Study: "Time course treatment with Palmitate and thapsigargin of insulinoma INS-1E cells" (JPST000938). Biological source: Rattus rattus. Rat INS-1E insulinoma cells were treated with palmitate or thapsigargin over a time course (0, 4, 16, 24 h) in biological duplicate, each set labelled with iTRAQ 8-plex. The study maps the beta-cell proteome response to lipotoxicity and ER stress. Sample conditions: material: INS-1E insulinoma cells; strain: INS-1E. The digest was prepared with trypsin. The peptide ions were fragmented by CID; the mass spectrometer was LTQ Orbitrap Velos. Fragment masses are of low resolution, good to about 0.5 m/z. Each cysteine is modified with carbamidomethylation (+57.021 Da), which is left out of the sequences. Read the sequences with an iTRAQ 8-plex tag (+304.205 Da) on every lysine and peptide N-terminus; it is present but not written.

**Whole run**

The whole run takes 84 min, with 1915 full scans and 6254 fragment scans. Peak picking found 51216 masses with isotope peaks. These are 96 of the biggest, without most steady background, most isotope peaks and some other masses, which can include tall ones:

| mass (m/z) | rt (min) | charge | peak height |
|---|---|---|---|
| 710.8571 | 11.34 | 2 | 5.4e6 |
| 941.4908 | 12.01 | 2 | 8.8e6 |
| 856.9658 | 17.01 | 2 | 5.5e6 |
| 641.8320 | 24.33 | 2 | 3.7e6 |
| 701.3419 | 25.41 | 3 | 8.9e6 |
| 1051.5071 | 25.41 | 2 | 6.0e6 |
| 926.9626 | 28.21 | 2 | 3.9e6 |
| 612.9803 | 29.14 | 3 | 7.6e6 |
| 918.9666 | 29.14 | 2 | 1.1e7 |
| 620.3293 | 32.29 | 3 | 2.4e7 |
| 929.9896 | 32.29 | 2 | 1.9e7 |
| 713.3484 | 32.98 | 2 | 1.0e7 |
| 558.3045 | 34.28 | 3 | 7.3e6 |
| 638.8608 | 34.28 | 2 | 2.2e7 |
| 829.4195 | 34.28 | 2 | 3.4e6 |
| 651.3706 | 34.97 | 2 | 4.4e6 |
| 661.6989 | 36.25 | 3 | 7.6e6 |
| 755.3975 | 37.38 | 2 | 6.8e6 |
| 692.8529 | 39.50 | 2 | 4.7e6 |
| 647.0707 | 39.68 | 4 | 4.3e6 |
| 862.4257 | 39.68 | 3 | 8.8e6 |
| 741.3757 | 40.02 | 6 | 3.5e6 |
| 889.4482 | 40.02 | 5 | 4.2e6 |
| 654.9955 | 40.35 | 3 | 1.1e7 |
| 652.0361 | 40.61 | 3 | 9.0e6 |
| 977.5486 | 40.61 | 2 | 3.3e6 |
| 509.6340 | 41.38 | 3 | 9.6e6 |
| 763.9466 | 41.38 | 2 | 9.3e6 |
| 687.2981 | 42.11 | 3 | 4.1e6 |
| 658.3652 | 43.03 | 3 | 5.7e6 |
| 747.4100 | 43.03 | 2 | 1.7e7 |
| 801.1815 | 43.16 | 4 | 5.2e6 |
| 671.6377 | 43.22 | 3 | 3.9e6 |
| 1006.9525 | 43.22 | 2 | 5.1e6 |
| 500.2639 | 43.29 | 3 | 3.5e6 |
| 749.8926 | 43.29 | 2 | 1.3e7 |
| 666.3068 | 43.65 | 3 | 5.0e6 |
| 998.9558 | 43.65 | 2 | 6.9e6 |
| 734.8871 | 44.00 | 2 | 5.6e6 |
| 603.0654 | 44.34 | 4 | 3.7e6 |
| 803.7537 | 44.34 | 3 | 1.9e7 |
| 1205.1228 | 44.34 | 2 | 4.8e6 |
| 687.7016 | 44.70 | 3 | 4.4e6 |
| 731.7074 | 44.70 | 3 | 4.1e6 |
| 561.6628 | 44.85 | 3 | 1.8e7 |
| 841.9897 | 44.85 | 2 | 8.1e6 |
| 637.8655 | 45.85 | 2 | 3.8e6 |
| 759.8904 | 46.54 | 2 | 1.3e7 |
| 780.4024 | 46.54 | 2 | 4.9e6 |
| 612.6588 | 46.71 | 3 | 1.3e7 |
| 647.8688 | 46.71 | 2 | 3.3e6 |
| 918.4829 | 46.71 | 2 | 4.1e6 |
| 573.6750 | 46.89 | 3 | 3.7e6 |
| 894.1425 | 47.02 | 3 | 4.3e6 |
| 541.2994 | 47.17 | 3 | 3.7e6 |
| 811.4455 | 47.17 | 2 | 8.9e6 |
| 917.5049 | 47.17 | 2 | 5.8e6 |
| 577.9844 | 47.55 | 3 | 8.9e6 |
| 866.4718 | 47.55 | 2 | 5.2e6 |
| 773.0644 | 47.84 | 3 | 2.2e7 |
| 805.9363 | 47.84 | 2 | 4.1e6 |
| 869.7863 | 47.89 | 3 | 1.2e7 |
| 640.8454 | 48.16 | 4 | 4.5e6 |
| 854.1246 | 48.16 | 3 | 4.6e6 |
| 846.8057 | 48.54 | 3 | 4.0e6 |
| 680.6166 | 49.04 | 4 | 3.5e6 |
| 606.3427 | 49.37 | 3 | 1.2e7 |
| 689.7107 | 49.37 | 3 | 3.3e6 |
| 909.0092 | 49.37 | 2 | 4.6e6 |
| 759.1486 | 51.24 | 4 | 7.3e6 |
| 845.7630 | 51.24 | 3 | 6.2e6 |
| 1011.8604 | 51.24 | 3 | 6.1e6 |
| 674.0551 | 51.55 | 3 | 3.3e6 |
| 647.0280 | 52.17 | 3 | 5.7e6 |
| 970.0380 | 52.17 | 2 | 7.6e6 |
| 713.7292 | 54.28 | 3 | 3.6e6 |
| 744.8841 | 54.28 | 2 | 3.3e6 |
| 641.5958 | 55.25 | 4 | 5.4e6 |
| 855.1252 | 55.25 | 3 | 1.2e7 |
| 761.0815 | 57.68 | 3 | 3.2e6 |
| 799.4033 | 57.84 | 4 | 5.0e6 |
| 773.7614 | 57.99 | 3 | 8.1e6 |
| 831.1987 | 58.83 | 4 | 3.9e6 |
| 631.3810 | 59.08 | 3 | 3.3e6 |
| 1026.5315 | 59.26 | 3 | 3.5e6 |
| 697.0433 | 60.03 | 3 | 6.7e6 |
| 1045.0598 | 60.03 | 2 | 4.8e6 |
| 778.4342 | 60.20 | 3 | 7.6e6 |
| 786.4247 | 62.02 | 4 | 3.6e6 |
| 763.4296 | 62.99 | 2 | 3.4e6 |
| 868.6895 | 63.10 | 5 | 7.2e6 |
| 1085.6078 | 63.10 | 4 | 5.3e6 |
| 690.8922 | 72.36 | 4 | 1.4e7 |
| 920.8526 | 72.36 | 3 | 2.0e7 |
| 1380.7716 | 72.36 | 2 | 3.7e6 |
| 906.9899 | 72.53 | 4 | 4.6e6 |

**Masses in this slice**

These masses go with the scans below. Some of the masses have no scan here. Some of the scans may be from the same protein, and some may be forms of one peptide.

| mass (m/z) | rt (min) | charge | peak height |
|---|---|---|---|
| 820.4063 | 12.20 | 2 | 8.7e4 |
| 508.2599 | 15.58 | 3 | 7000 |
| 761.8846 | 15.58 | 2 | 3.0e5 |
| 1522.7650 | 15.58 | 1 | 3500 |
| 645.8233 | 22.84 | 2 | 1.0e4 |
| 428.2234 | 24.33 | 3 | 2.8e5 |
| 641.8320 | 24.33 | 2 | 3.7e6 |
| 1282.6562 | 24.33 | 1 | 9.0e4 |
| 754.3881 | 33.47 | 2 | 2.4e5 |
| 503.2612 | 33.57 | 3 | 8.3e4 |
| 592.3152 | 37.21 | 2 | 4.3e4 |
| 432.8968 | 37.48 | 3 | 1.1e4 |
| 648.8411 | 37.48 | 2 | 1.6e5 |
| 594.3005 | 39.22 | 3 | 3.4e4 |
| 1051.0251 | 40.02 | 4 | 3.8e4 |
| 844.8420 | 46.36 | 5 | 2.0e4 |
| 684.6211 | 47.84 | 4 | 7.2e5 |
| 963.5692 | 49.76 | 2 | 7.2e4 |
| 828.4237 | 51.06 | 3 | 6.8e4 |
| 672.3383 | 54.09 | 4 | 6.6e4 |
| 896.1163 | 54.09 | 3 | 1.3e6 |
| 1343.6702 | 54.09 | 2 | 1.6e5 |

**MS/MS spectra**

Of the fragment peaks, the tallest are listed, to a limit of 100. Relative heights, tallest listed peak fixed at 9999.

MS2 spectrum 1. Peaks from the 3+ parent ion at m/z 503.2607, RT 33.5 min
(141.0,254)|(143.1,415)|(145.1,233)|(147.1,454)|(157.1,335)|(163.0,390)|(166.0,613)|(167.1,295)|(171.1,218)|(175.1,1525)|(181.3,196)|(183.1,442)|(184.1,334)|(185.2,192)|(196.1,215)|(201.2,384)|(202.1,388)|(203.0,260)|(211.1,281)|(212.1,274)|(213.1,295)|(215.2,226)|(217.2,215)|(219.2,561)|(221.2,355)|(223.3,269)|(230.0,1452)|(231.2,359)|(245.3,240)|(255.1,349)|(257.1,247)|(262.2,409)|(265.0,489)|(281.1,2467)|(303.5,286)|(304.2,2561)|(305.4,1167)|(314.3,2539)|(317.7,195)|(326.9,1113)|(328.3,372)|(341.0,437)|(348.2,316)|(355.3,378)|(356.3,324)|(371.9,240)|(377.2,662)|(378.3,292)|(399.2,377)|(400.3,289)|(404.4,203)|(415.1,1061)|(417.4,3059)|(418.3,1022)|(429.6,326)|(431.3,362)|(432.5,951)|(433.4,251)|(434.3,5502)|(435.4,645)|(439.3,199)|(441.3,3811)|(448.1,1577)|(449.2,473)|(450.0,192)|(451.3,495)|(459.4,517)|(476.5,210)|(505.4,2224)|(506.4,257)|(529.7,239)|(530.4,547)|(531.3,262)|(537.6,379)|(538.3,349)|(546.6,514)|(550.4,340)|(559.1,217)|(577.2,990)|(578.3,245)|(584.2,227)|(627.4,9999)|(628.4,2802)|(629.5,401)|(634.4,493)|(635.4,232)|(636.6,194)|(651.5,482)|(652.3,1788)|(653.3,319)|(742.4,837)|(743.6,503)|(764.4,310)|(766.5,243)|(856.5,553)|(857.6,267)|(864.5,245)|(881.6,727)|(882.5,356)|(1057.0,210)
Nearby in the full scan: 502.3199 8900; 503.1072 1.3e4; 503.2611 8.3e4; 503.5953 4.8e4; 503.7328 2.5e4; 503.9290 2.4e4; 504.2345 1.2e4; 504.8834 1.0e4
Annotated peaks: [(627.4, "y(5)"), (434.3, "b(1)"), (441.3, "b(5)++"), (417.4, "y(3)"), (628.4, "y(5) 13C"), (304.2, "y(2)"), (314.3, "y(5)++"), (505.4, "b(2)"), (652.3, "b(3)"), (175.1, "y(1)"), (326.9, "b(3)++"), (418.3, "y(3) 13C"), (432.5, "b(5)-H2O++"), (742.4, "y(6)"), (435.4, "b(1) 13C"), (856.5, "y(7)"), (530.4, "y(4)"), (743.6, "y(6) 13C"), (634.4, "b(3)-H2O"), (157.1, "y(1)-H2O"), (653.3, "b(3) 13C"), (857.6, "y(7) 13C"), (531.3, "y(4) 13C"), (506.4, "b(2) 13C"), (766.5, "b(4)"), (635.4, "b(3)-H2O 13C")]
Candidate sequences:
1. EAM[Oxidation]NDPLLER, very strong
From: RNA helicase (Dhx15, D3ZD97, Rattus norvegicus)

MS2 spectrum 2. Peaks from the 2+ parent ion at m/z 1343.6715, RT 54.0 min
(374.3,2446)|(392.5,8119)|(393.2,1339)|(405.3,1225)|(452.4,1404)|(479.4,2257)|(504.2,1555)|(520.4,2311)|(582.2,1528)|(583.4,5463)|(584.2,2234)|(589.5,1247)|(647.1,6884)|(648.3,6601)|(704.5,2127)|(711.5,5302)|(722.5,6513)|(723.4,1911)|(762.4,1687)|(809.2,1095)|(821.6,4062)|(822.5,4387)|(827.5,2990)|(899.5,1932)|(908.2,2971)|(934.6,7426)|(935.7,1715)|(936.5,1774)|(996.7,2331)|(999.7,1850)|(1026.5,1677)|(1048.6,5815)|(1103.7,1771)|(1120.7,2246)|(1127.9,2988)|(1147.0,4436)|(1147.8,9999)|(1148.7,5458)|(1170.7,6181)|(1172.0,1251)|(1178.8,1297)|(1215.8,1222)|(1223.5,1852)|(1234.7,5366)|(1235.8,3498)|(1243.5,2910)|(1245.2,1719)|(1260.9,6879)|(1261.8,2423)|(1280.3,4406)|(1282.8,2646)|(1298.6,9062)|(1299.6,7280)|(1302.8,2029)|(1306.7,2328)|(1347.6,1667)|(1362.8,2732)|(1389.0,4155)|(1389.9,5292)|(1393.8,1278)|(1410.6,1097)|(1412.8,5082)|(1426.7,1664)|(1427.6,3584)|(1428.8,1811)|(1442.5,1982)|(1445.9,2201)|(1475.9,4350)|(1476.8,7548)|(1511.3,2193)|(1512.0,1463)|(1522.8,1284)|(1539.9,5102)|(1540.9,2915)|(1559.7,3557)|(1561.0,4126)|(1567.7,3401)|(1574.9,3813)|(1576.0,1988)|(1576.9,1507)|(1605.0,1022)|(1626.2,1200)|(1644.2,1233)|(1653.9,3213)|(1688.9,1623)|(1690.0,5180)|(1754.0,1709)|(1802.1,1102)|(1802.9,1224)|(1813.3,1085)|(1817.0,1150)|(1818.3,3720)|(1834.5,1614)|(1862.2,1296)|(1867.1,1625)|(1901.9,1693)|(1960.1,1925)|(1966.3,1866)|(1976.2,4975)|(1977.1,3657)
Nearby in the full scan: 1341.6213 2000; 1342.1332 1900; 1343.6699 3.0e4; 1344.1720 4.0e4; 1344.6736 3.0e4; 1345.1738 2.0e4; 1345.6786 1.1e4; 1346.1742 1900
Annotated peaks: [(1147.8, "b(8)"), (1298.6, "y(11)"), (392.5, "b(1)"), (934.6, "b(6)"), (1299.6, "y(11) 13C"), (1260.9, "b(9)"), (722.5, "b(4)"), (1048.6, "b(7)"), (1148.7, "b(8) 13C"), (711.5, "y(5)"), (1539.9, "y(13)"), (1976.2, "b(16)"), (1389.0, "b(10)"), (821.6, "b(5)"), (1977.1, "b(16) 13C"), (1127.9, "y(9)"), (1540.9, "y(13) 13C"), (1261.8, "b(9) 13C"), (479.4, "b(2)"), (1445.9, "b(11)"), (704.5, "b(4)-H2O"), (723.4, "b(4) 13C"), (935.7, "b(6) 13C"), (1026.5, "y(8)"), (1426.7, "y(12)"), (582.2, "y(4)"), (452.4, "y(3)-NH3"), (1522.8, "y(13)-NH3")]
Candidate sequences:
1. SSNEVLNVIQGNTTVDELM[Oxidation]M[Oxidation]R, very strong
From: FAS-associated factor 1 (Faf1, Q924K2, Rattus norvegicus)

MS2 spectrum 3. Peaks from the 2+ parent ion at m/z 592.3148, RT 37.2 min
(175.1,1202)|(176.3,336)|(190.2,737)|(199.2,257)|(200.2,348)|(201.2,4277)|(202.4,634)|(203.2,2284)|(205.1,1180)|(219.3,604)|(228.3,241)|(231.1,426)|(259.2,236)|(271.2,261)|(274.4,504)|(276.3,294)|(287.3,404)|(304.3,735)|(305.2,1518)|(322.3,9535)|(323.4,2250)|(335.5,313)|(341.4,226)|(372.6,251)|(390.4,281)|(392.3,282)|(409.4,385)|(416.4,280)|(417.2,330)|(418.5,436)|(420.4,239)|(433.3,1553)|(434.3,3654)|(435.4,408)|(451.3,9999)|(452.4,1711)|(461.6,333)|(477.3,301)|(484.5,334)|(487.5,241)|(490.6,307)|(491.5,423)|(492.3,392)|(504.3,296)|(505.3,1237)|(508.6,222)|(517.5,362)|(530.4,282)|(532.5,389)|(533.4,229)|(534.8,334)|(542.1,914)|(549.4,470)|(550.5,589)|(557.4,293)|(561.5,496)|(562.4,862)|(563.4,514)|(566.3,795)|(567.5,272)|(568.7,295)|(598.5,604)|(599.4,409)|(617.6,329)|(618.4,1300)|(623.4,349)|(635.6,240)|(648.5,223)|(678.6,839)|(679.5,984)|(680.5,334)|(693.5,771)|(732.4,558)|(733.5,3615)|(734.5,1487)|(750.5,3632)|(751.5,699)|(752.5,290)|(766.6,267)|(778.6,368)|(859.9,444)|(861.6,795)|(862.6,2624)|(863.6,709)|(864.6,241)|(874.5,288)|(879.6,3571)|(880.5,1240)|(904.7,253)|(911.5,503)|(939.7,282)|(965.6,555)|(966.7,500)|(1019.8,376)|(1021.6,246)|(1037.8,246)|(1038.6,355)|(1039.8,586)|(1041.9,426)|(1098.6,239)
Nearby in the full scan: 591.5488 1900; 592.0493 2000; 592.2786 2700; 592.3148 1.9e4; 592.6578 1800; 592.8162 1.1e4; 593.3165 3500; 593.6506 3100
Annotated peaks: [(451.3, "y(3)"), (322.3, "y(2)"), (434.3, "b(1)"), (750.5, "y(6)"), (733.5, "b(4)"), (862.6, "b(5)"), (452.4, "y(3) 13C"), (433.3, "y(3)-H2O"), (305.2, "y(2)-NH3"), (734.5, "b(4) 13C"), (618.4, "b(3)"), (505.3, "b(2)"), (175.1, "y(1)"), (679.5, "y(5)"), (566.3, "y(4)"), (863.6, "b(5) 13C"), (751.5, "y(6) 13C"), (732.4, "y(6)-H2O"), (435.4, "b(1) 13C"), (680.5, "y(5) 13C"), (477.3, "a(2)"), (567.5, "y(4) 13C"), (487.5, "b(2)-H2O")]
Candidate sequences:
1. EAIDEFR, very strong
From: Probable phospholipid-transporting ATPase IIB (Atp9b, D4ABB8, Rattus norvegicus)

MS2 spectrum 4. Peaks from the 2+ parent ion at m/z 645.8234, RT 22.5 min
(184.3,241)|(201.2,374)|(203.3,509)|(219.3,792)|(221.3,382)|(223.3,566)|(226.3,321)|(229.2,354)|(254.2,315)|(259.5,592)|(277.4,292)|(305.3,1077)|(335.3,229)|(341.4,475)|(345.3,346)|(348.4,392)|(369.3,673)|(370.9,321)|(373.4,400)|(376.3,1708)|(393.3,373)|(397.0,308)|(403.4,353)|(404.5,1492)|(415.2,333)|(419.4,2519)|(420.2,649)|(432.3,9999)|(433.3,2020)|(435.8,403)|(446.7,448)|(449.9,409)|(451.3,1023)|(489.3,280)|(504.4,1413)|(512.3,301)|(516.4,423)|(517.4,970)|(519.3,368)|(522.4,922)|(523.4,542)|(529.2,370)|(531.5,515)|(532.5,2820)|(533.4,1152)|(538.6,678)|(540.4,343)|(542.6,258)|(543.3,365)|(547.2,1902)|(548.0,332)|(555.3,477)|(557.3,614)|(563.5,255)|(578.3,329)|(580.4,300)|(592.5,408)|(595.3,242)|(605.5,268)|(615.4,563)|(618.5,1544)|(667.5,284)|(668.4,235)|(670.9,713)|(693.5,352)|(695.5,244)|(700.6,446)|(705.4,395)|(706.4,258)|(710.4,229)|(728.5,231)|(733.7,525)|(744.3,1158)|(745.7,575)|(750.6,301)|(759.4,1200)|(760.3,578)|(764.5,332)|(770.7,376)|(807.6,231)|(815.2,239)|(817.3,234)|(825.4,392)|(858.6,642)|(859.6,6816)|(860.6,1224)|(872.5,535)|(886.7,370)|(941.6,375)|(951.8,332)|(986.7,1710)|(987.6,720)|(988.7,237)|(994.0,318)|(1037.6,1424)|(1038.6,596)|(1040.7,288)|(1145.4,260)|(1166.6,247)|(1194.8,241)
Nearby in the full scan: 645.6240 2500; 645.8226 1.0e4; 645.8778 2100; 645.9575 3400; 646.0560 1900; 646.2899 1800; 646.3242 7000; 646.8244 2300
Annotated peaks: [(432.3, "y(3)"), (859.6, "b(5)"), (532.5, "b(2)"), (419.4, "b(1)"), (433.3, "y(3) 13C"), (547.2, "y(4)"), (504.4, "a(2)"), (860.6, "b(5) 13C"), (759.4, "y(6)"), (533.4, "b(2) 13C"), (420.2, "b(1) 13C"), (760.3, "y(6) 13C"), (872.5, "y(7)"), (548.0, "y(4) 13C"), (335.3, "y(2)")]
Candidate sequences:
1. NIPDDPCR, strong
From: Zinc finger ZZ-type and EF-hand domain containing 1 (Zzef1, D3ZG78, Rattus norvegicus)

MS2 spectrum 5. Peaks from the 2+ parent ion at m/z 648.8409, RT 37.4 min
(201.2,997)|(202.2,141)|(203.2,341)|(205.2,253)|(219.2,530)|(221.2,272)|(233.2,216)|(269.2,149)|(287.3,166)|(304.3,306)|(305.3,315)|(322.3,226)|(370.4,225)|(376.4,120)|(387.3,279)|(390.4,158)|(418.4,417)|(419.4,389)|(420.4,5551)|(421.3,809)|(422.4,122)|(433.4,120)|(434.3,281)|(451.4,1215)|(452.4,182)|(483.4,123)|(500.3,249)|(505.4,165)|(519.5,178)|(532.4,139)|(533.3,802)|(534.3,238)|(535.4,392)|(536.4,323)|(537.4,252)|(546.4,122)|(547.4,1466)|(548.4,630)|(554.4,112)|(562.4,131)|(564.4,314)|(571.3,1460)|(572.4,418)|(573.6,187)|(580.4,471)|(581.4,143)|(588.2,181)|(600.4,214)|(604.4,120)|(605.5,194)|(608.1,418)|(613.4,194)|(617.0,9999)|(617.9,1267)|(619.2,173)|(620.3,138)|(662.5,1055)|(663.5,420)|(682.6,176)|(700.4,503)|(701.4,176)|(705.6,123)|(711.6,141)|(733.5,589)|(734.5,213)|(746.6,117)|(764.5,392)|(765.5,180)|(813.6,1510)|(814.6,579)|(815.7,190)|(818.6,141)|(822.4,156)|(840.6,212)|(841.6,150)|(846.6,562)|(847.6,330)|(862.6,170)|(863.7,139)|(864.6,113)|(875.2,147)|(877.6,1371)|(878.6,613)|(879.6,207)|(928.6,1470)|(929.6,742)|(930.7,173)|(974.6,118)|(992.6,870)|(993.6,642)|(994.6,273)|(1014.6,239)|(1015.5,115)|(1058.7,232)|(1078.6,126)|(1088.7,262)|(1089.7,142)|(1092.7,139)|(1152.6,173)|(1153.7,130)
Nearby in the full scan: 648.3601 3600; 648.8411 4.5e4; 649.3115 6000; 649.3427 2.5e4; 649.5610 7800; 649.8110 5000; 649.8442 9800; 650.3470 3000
Annotated peaks: [(420.4, "b(1)"), (547.4, "y(4)-NH3"), (877.6, "y(7)"), (451.4, "y(3)"), (662.5, "b(3)"), (421.3, "b(1) 13C"), (533.3, "b(2)"), (993.6, "b(6)"), (548.4, "y(4)-NH3 13C"), (878.6, "y(7) 13C"), (733.5, "b(4)"), (846.6, "b(5)"), (663.5, "b(3) 13C"), (764.5, "y(6)"), (847.6, "b(5) 13C"), (564.4, "y(4)"), (304.3, "y(2)"), (434.3, "y(3)-NH3"), (994.6, "b(6) 13C"), (534.3, "b(2) 13C"), (734.5, "b(4) 13C"), (452.4, "y(3) 13C"), (765.5, "y(6) 13C")]
Candidate sequences:
1. DIEALM[Oxidation]ER, very strong
From: RCG31441 (Sesn2, A0A8I5Y865, Rattus norvegicus)

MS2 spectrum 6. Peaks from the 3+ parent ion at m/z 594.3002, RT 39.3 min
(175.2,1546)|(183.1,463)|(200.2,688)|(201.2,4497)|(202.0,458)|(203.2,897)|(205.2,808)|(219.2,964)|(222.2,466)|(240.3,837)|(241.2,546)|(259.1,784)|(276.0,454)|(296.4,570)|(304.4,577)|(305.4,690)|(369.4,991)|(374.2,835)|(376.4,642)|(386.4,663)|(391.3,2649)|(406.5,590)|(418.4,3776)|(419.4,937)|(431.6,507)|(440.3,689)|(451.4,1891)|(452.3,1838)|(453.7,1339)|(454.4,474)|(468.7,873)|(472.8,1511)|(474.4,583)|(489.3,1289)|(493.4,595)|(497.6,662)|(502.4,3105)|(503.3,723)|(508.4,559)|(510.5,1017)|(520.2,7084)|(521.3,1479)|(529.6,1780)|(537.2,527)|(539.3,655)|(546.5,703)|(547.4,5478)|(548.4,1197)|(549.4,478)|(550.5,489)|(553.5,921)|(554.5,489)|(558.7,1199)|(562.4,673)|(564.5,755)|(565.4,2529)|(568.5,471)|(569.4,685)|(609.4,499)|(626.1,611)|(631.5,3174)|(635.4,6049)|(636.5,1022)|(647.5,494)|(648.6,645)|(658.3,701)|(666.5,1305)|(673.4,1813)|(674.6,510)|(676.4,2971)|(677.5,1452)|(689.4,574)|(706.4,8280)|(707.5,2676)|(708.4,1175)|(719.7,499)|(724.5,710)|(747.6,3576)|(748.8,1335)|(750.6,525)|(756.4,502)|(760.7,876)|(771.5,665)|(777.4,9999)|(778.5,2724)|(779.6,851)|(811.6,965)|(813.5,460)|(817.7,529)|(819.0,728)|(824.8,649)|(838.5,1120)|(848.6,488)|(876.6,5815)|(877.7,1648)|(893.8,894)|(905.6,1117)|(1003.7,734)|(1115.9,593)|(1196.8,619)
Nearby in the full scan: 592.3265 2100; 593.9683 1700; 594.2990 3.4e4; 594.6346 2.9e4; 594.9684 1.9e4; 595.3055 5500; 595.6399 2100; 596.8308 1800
Annotated peaks: [(777.4, "b(4)"), (876.6, "b(5)"), (676.4, "y(5)"), (778.5, "b(4) 13C"), (673.4, "y(11)++"), (877.7, "b(5) 13C"), (175.2, "y(1)"), (677.5, "y(5) 13C"), (453.7, "y(7)++"), (489.3, "b(6)++"), (905.6, "y(7)"), (553.5, "b(7)++"), (658.3, "y(5)-H2O"), (648.6, "b(3)")]
Candidate sequences:
1. MDPEVTQQLEMR, weak
From: Zinc finger and BTB domain containing 34 (Zbtb34, A0A8I6ABP6, Rattus norvegicus), if the peptide is right

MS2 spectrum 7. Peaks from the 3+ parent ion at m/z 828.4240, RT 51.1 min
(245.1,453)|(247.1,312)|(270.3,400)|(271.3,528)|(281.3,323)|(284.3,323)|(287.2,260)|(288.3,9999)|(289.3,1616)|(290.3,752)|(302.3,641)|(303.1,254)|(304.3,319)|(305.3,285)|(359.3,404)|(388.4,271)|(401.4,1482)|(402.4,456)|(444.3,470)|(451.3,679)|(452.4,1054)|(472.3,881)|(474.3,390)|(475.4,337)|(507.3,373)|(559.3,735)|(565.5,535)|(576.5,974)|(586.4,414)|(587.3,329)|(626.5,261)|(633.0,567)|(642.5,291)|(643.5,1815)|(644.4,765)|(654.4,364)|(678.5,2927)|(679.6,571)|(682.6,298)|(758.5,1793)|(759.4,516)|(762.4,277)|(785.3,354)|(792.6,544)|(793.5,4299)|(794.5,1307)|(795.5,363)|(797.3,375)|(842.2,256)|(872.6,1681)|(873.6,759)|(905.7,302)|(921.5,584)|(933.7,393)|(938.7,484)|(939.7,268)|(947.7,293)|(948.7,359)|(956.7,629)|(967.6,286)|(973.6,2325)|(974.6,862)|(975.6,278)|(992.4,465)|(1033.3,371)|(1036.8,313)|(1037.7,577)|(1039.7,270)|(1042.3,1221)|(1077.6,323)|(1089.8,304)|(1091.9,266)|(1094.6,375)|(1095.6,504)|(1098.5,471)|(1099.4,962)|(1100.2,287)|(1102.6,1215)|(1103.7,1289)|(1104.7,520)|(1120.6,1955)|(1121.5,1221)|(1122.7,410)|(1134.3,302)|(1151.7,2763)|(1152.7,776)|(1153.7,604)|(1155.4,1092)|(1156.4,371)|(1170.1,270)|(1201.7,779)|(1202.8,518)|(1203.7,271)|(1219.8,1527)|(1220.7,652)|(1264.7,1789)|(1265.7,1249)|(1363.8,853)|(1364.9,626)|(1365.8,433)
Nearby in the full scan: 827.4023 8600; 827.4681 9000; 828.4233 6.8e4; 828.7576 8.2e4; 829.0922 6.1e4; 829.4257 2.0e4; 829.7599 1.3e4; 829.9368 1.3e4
Annotated peaks: [(288.3, "y(2)"), (1151.7, "b(8)"), (973.6, "y(9)"), (1120.6, "y(10)"), (643.5, "y(6)"), (758.5, "y(7)"), (1264.7, "b(9)"), (872.6, "y(8)"), (1219.8, "y(11)"), (401.4, "y(3)"), (1265.7, "b(9) 13C"), (1042.3, "b(17)++"), (1121.5, "y(10) 13C"), (1102.6, "y(10)-H2O"), (1155.4, "b(19)++"), (576.5, "b(8)++"), (472.3, "y(4)"), (974.6, "y(9) 13C"), (1363.8, "b(10)"), (1152.7, "b(8) 13C"), (873.6, "y(8) 13C"), (1220.7, "y(11) 13C"), (1364.9, "b(10) 13C"), (1037.7, "b(6)"), (271.3, "y(2)-NH3"), (759.4, "y(7) 13C"), (402.4, "y(3) 13C"), (586.4, "y(5)"), (270.3, "y(2)-H2O"), (1094.6, "b(7)")]
Candidate sequences:
1. MLLDPM[Dioxidation]GGIVM[Oxidation]TNDGNAILR, weak
2. M[Dioxidation]LLDPMGGIVM[Oxidation]TNDGNAILR, very weak
From: T-complex protein 1 subunit gamma (Cct3, Q6P502, Rattus norvegicus)

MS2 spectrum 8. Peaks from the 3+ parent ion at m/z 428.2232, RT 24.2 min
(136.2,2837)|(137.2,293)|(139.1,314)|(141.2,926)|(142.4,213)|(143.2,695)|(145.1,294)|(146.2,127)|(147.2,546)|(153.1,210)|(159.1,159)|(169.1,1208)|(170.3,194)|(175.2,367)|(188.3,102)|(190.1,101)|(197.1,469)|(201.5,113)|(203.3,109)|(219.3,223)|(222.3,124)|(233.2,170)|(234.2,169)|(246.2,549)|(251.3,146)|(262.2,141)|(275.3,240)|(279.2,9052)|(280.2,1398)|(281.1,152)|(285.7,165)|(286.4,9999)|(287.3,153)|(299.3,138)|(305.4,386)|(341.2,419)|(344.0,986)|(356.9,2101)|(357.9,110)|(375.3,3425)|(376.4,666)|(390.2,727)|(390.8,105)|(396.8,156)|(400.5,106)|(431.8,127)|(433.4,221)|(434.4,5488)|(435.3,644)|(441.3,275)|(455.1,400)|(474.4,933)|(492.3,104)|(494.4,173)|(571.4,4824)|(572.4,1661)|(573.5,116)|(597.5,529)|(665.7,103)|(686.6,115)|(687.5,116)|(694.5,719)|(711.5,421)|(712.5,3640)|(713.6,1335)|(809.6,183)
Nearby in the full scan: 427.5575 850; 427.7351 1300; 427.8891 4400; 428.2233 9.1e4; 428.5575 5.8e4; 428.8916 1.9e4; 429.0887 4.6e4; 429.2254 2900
Annotated peaks: [(286.4, "y(5)++"), (434.4, "b(1)"), (571.4, "y(5)"), (712.5, "b(3)"), (375.3, "y(3)"), (136.2, "imm(Y)"), (356.9, "b(3)++"), (572.4, "y(5) 13C"), (713.6, "b(3) 13C"), (344.0, "y(6)++"), (474.4, "y(4)"), (694.5, "b(3)-H2O"), (376.4, "y(3) 13C"), (435.3, "b(1) 13C"), (246.2, "y(2)"), (597.5, "b(2)"), (175.2, "y(1)")]
Candidate sequences:
1. EYDPVEAR, very strong
From: Microtubule-associated protein RP/EB family member 2 (Mapre2, Q3B8Q0, Rattus norvegicus)

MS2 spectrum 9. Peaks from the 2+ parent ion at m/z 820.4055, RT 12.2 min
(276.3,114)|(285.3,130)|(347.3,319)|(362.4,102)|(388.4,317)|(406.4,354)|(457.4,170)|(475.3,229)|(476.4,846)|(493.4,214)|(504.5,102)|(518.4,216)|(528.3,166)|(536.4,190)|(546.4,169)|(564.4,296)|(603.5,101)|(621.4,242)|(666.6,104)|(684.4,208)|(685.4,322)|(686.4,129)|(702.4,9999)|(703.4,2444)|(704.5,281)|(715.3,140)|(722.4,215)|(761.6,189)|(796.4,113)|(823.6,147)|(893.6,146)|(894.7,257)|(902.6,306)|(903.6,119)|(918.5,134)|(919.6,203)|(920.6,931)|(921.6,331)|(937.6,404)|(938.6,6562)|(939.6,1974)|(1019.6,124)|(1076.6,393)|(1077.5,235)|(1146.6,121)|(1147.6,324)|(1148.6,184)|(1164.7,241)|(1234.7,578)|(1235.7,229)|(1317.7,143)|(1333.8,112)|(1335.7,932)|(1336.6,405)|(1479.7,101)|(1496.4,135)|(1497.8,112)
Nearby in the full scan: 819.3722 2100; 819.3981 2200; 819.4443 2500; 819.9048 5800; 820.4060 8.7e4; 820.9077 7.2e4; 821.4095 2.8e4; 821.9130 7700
Annotated peaks: [(702.4, "y(6)"), (938.6, "b(7)"), (703.4, "y(6) 13C"), (939.6, "b(7) 13C"), (920.6, "b(7)-H2O"), (476.4, "y(4)"), (1234.7, "y(12)"), (1076.6, "y(10)"), (406.4, "b(1)"), (921.6, "b(7)-H2O 13C"), (1147.6, "y(11)"), (685.4, "y(6)-NH3"), (347.3, "y(3)"), (564.4, "b(3)"), (621.4, "b(4)"), (1164.7, "b(9)"), (1077.5, "y(10) 13C"), (475.3, "b(2)-H2O"), (1235.7, "y(12) 13C"), (722.4, "b(5)"), (493.4, "b(2)"), (684.4, "y(6)-H2O"), (1148.6, "y(11) 13C"), (686.4, "y(6)-NH3 13C"), (1146.6, "b(9)-H2O"), (276.3, "y(2)"), (603.5, "b(4)-H2O")]
Candidate sequences:
1. TSAGTTDPEEATR, very strong
From: Microtubule-associated protein 7 (Map7, F1MA82, Rattus norvegicus)

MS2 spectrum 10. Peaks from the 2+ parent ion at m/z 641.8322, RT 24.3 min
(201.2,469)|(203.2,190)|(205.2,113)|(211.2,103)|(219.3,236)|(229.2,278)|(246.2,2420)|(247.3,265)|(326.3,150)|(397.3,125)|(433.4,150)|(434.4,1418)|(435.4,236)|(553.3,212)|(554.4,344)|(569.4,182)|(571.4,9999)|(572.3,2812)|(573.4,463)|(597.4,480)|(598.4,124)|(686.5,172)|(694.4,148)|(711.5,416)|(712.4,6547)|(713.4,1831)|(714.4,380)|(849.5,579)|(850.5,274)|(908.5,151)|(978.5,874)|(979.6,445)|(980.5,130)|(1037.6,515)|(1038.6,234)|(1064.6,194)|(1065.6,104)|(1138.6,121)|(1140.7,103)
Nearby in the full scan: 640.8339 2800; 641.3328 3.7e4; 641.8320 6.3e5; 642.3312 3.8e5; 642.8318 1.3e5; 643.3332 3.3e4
Same neutral mass as scan 8, in a different charge state and at about the same time. Shared peaks include scan 8's b(1), b(2), b(3), y(2) and y(5).
Annotated peaks: [(571.4, "y(5)"), (712.4, "b(3)"), (572.3, "y(5) 13C"), (246.2, "y(2)"), (713.4, "b(3) 13C"), (434.4, "b(1)"), (849.5, "y(7)"), (1037.6, "b(6)"), (597.4, "b(2)"), (554.4, "y(5)-NH3"), (229.2, "y(2)-NH3"), (850.5, "y(7) 13C"), (435.4, "b(1) 13C"), (1038.6, "b(6) 13C"), (553.3, "y(5)-H2O"), (569.4, "a(2)"), (908.5, "b(5)"), (694.4, "b(3)-H2O"), (598.4, "b(2) 13C")]
Candidate sequences:
1. EYDPVEAR, very strong
From: Microtubule-associated protein RP/EB family member 2 (Mapre2, Q3B8Q0, Rattus norvegicus)

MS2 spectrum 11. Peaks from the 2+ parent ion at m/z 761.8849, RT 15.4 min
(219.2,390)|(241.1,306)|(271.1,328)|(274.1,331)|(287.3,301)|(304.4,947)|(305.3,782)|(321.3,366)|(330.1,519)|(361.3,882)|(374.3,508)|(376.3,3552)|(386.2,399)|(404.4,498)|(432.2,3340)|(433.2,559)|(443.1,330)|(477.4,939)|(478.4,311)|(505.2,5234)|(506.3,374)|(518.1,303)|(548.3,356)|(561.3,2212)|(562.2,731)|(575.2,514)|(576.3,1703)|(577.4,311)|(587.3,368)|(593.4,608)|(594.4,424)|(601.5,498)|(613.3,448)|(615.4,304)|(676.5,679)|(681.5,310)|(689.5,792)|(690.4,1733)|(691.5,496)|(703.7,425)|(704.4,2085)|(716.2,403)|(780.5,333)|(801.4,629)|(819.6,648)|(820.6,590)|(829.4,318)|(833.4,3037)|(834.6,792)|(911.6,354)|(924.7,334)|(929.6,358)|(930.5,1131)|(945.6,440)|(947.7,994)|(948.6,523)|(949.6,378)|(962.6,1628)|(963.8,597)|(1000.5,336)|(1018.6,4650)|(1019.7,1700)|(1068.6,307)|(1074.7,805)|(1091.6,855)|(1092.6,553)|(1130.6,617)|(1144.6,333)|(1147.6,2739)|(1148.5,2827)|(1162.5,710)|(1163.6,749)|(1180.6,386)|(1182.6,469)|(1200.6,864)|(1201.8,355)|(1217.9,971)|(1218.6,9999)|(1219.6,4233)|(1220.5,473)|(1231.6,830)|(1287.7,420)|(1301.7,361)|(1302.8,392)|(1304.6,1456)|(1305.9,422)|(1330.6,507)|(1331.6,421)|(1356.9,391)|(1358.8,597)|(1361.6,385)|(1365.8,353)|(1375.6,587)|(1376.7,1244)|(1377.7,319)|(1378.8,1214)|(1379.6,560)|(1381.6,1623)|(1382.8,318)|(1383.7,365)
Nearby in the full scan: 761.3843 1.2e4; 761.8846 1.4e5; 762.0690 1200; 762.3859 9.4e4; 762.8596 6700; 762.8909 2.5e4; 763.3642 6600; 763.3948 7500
Annotated peaks: [(505.2, "b(2)"), (1018.6, "y(9)"), (376.3, "b(1)"), (432.2, "y(4)"), (833.4, "b(5)"), (1147.6, "y(10)"), (561.3, "y(5)"), (704.4, "b(4)"), (690.4, "y(6)"), (576.3, "b(3)"), (1019.7, "y(9) 13C"), (962.6, "b(6)"), (930.5, "y(8)-NH3"), (947.7, "y(8)"), (477.4, "a(2)"), (361.3, "y(3)"), (1091.6, "b(7)"), (1231.6, "b(9)-H2O"), (1074.7, "b(7)-NH3"), (834.6, "b(5) 13C"), (562.2, "y(5) 13C"), (1162.5, "b(8)"), (676.5, "a(4)"), (819.6, "y(7)"), (801.4, "y(7)-H2O"), (1130.6, "y(10)-NH3"), (433.2, "y(4) 13C"), (1092.6, "b(7) 13C"), (948.6, "y(8) 13C"), (1330.6, "b(10)-H2O"), (691.5, "y(6) 13C"), (945.6, "b(6)-NH3"), (506.3, "b(2) 13C"), (548.3, "a(3)"), (1000.5, "y(9)-H2O"), (1144.6, "b(8)-H2O"), (274.1, "y(2)"), (577.4, "b(3) 13C")]
Candidate sequences:
1. AEAQEEEASVR, very strong
From: WD repeat domain 46 (Wdr46, A0A8J8XQ12, Rattus norvegicus)

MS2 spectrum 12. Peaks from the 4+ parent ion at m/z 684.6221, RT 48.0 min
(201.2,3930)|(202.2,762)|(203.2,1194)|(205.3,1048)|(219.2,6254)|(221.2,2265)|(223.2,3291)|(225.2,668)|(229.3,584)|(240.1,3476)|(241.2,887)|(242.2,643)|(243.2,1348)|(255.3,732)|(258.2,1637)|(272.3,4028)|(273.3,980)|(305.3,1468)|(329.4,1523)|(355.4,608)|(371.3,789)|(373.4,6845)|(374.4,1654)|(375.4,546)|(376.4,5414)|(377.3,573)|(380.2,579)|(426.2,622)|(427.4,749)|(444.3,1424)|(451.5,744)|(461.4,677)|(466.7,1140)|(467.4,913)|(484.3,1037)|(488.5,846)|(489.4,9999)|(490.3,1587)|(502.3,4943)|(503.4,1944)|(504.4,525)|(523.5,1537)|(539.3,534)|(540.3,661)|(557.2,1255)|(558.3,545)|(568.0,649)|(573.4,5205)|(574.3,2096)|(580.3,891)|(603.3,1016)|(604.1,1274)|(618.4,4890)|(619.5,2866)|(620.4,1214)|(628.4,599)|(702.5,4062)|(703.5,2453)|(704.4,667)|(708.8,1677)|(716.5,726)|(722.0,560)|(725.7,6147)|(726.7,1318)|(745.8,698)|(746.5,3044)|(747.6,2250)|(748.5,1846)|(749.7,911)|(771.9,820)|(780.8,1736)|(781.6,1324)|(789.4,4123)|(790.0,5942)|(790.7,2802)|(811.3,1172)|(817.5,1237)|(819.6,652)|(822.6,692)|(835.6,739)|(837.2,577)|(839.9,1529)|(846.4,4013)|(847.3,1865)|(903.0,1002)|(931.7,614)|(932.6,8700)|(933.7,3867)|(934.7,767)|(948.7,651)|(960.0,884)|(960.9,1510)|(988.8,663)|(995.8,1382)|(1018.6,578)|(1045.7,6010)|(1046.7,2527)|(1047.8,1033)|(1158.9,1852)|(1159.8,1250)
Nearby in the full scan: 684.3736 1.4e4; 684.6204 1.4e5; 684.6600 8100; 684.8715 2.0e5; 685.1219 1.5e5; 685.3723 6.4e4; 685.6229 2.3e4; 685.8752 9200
Annotated peaks: [(489.4, "b(2)"), (932.6, "b(6)"), (373.4, "y(3)"), (725.7, "y(10)++"), (1045.7, "b(7)"), (376.4, "b(1)"), (573.4, "y(5)"), (502.3, "y(4)"), (618.4, "b(3)"), (789.4, "y(11)++"), (702.5, "y(6)"), (272.3, "y(2)"), (846.4, "y(12)++"), (933.7, "b(6) 13C"), (746.5, "b(4)"), (1046.7, "b(7) 13C"), (574.3, "y(5) 13C"), (503.4, "y(4) 13C"), (1158.9, "b(8)"), (708.8, "b(10)++"), (374.4, "y(3) 13C"), (490.3, "b(2) 13C"), (995.8, "y(15)++"), (1159.8, "b(8) 13C"), (817.5, "b(5)"), (484.3, "y(4)-H2O or y(10)+++"), (960.0, "y(14)++"), (255.3, "y(2)-NH3"), (716.5, "y(10)-H2O++"), (461.4, "a(2)"), (568.0, "y(7)++"), (355.4, "y(3)-H2O"), (377.3, "b(1) 13C")]
Candidate sequences:
1. AIEQADLLQEDAKEAETPR, very strong
From: AP complex subunit sigma (Ap1s2, A0A8I5ZVG9, Rattus norvegicus)

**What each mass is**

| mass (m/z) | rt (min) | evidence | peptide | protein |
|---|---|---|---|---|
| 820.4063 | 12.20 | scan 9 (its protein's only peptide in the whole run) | TSAGTTDPEEATR | Map7 (rests on one peptide) |
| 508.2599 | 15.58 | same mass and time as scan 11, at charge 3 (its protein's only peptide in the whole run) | AEAQEEEASVR | Wdr46 (rests on one peptide) |
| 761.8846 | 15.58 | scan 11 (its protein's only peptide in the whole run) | AEAQEEEASVR | Wdr46 (rests on one peptide) |
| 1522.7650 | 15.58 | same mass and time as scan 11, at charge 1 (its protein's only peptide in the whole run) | AEAQEEEASVR | Wdr46 (rests on one peptide) |
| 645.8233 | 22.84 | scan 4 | NIPDDPCR | Zzef1 |
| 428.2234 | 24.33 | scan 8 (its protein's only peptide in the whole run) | EYDPVEAR | Mapre2 (rests on one peptide) |
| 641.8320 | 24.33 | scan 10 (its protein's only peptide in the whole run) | EYDPVEAR | Mapre2 (rests on one peptide) |
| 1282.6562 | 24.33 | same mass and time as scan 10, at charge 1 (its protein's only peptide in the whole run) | EYDPVEAR | Mapre2 (rests on one peptide) |
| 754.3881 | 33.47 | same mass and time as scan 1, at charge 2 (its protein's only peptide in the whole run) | EAM[Oxidation]NDPLLER | Dhx15 (rests on one peptide) |
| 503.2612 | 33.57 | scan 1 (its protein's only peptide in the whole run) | EAM[Oxidation]NDPLLER | Dhx15 (rests on one peptide) |
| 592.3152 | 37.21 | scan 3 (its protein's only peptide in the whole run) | EAIDEFR | Atp9b (rests on one peptide) |
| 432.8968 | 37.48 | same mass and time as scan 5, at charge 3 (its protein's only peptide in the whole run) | DIEALM[Oxidation]ER | Sesn2 (rests on one peptide) |
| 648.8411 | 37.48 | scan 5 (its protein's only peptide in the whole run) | DIEALM[Oxidation]ER | Sesn2 (rests on one peptide) |
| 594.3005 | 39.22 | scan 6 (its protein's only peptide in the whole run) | MDPEVTQQLEMR (uncertain) | Zbtb34, if the peptide is right (rests on one peptide) |
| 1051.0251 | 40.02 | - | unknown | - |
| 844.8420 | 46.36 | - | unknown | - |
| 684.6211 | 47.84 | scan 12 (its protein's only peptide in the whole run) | AIEQADLLQEDAKEAETPR | Ap1s2 (rests on one peptide) |
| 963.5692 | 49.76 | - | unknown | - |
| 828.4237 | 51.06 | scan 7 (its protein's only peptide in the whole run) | MLLDPM[Dioxidation]GGIVM[Oxidation]TNDGNAILR (site uncertain) | Cct3 (rests on one peptide) |
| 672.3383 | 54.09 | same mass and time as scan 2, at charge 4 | SSNEVLNVIQGNTTVDELM[Oxidation]M[Oxidation]R | Faf1 |
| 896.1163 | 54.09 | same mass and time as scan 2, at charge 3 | SSNEVLNVIQGNTTVDELM[Oxidation]M[Oxidation]R | Faf1 |
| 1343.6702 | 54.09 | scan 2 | SSNEVLNVIQGNTTVDELM[Oxidation]M[Oxidation]R | Faf1 |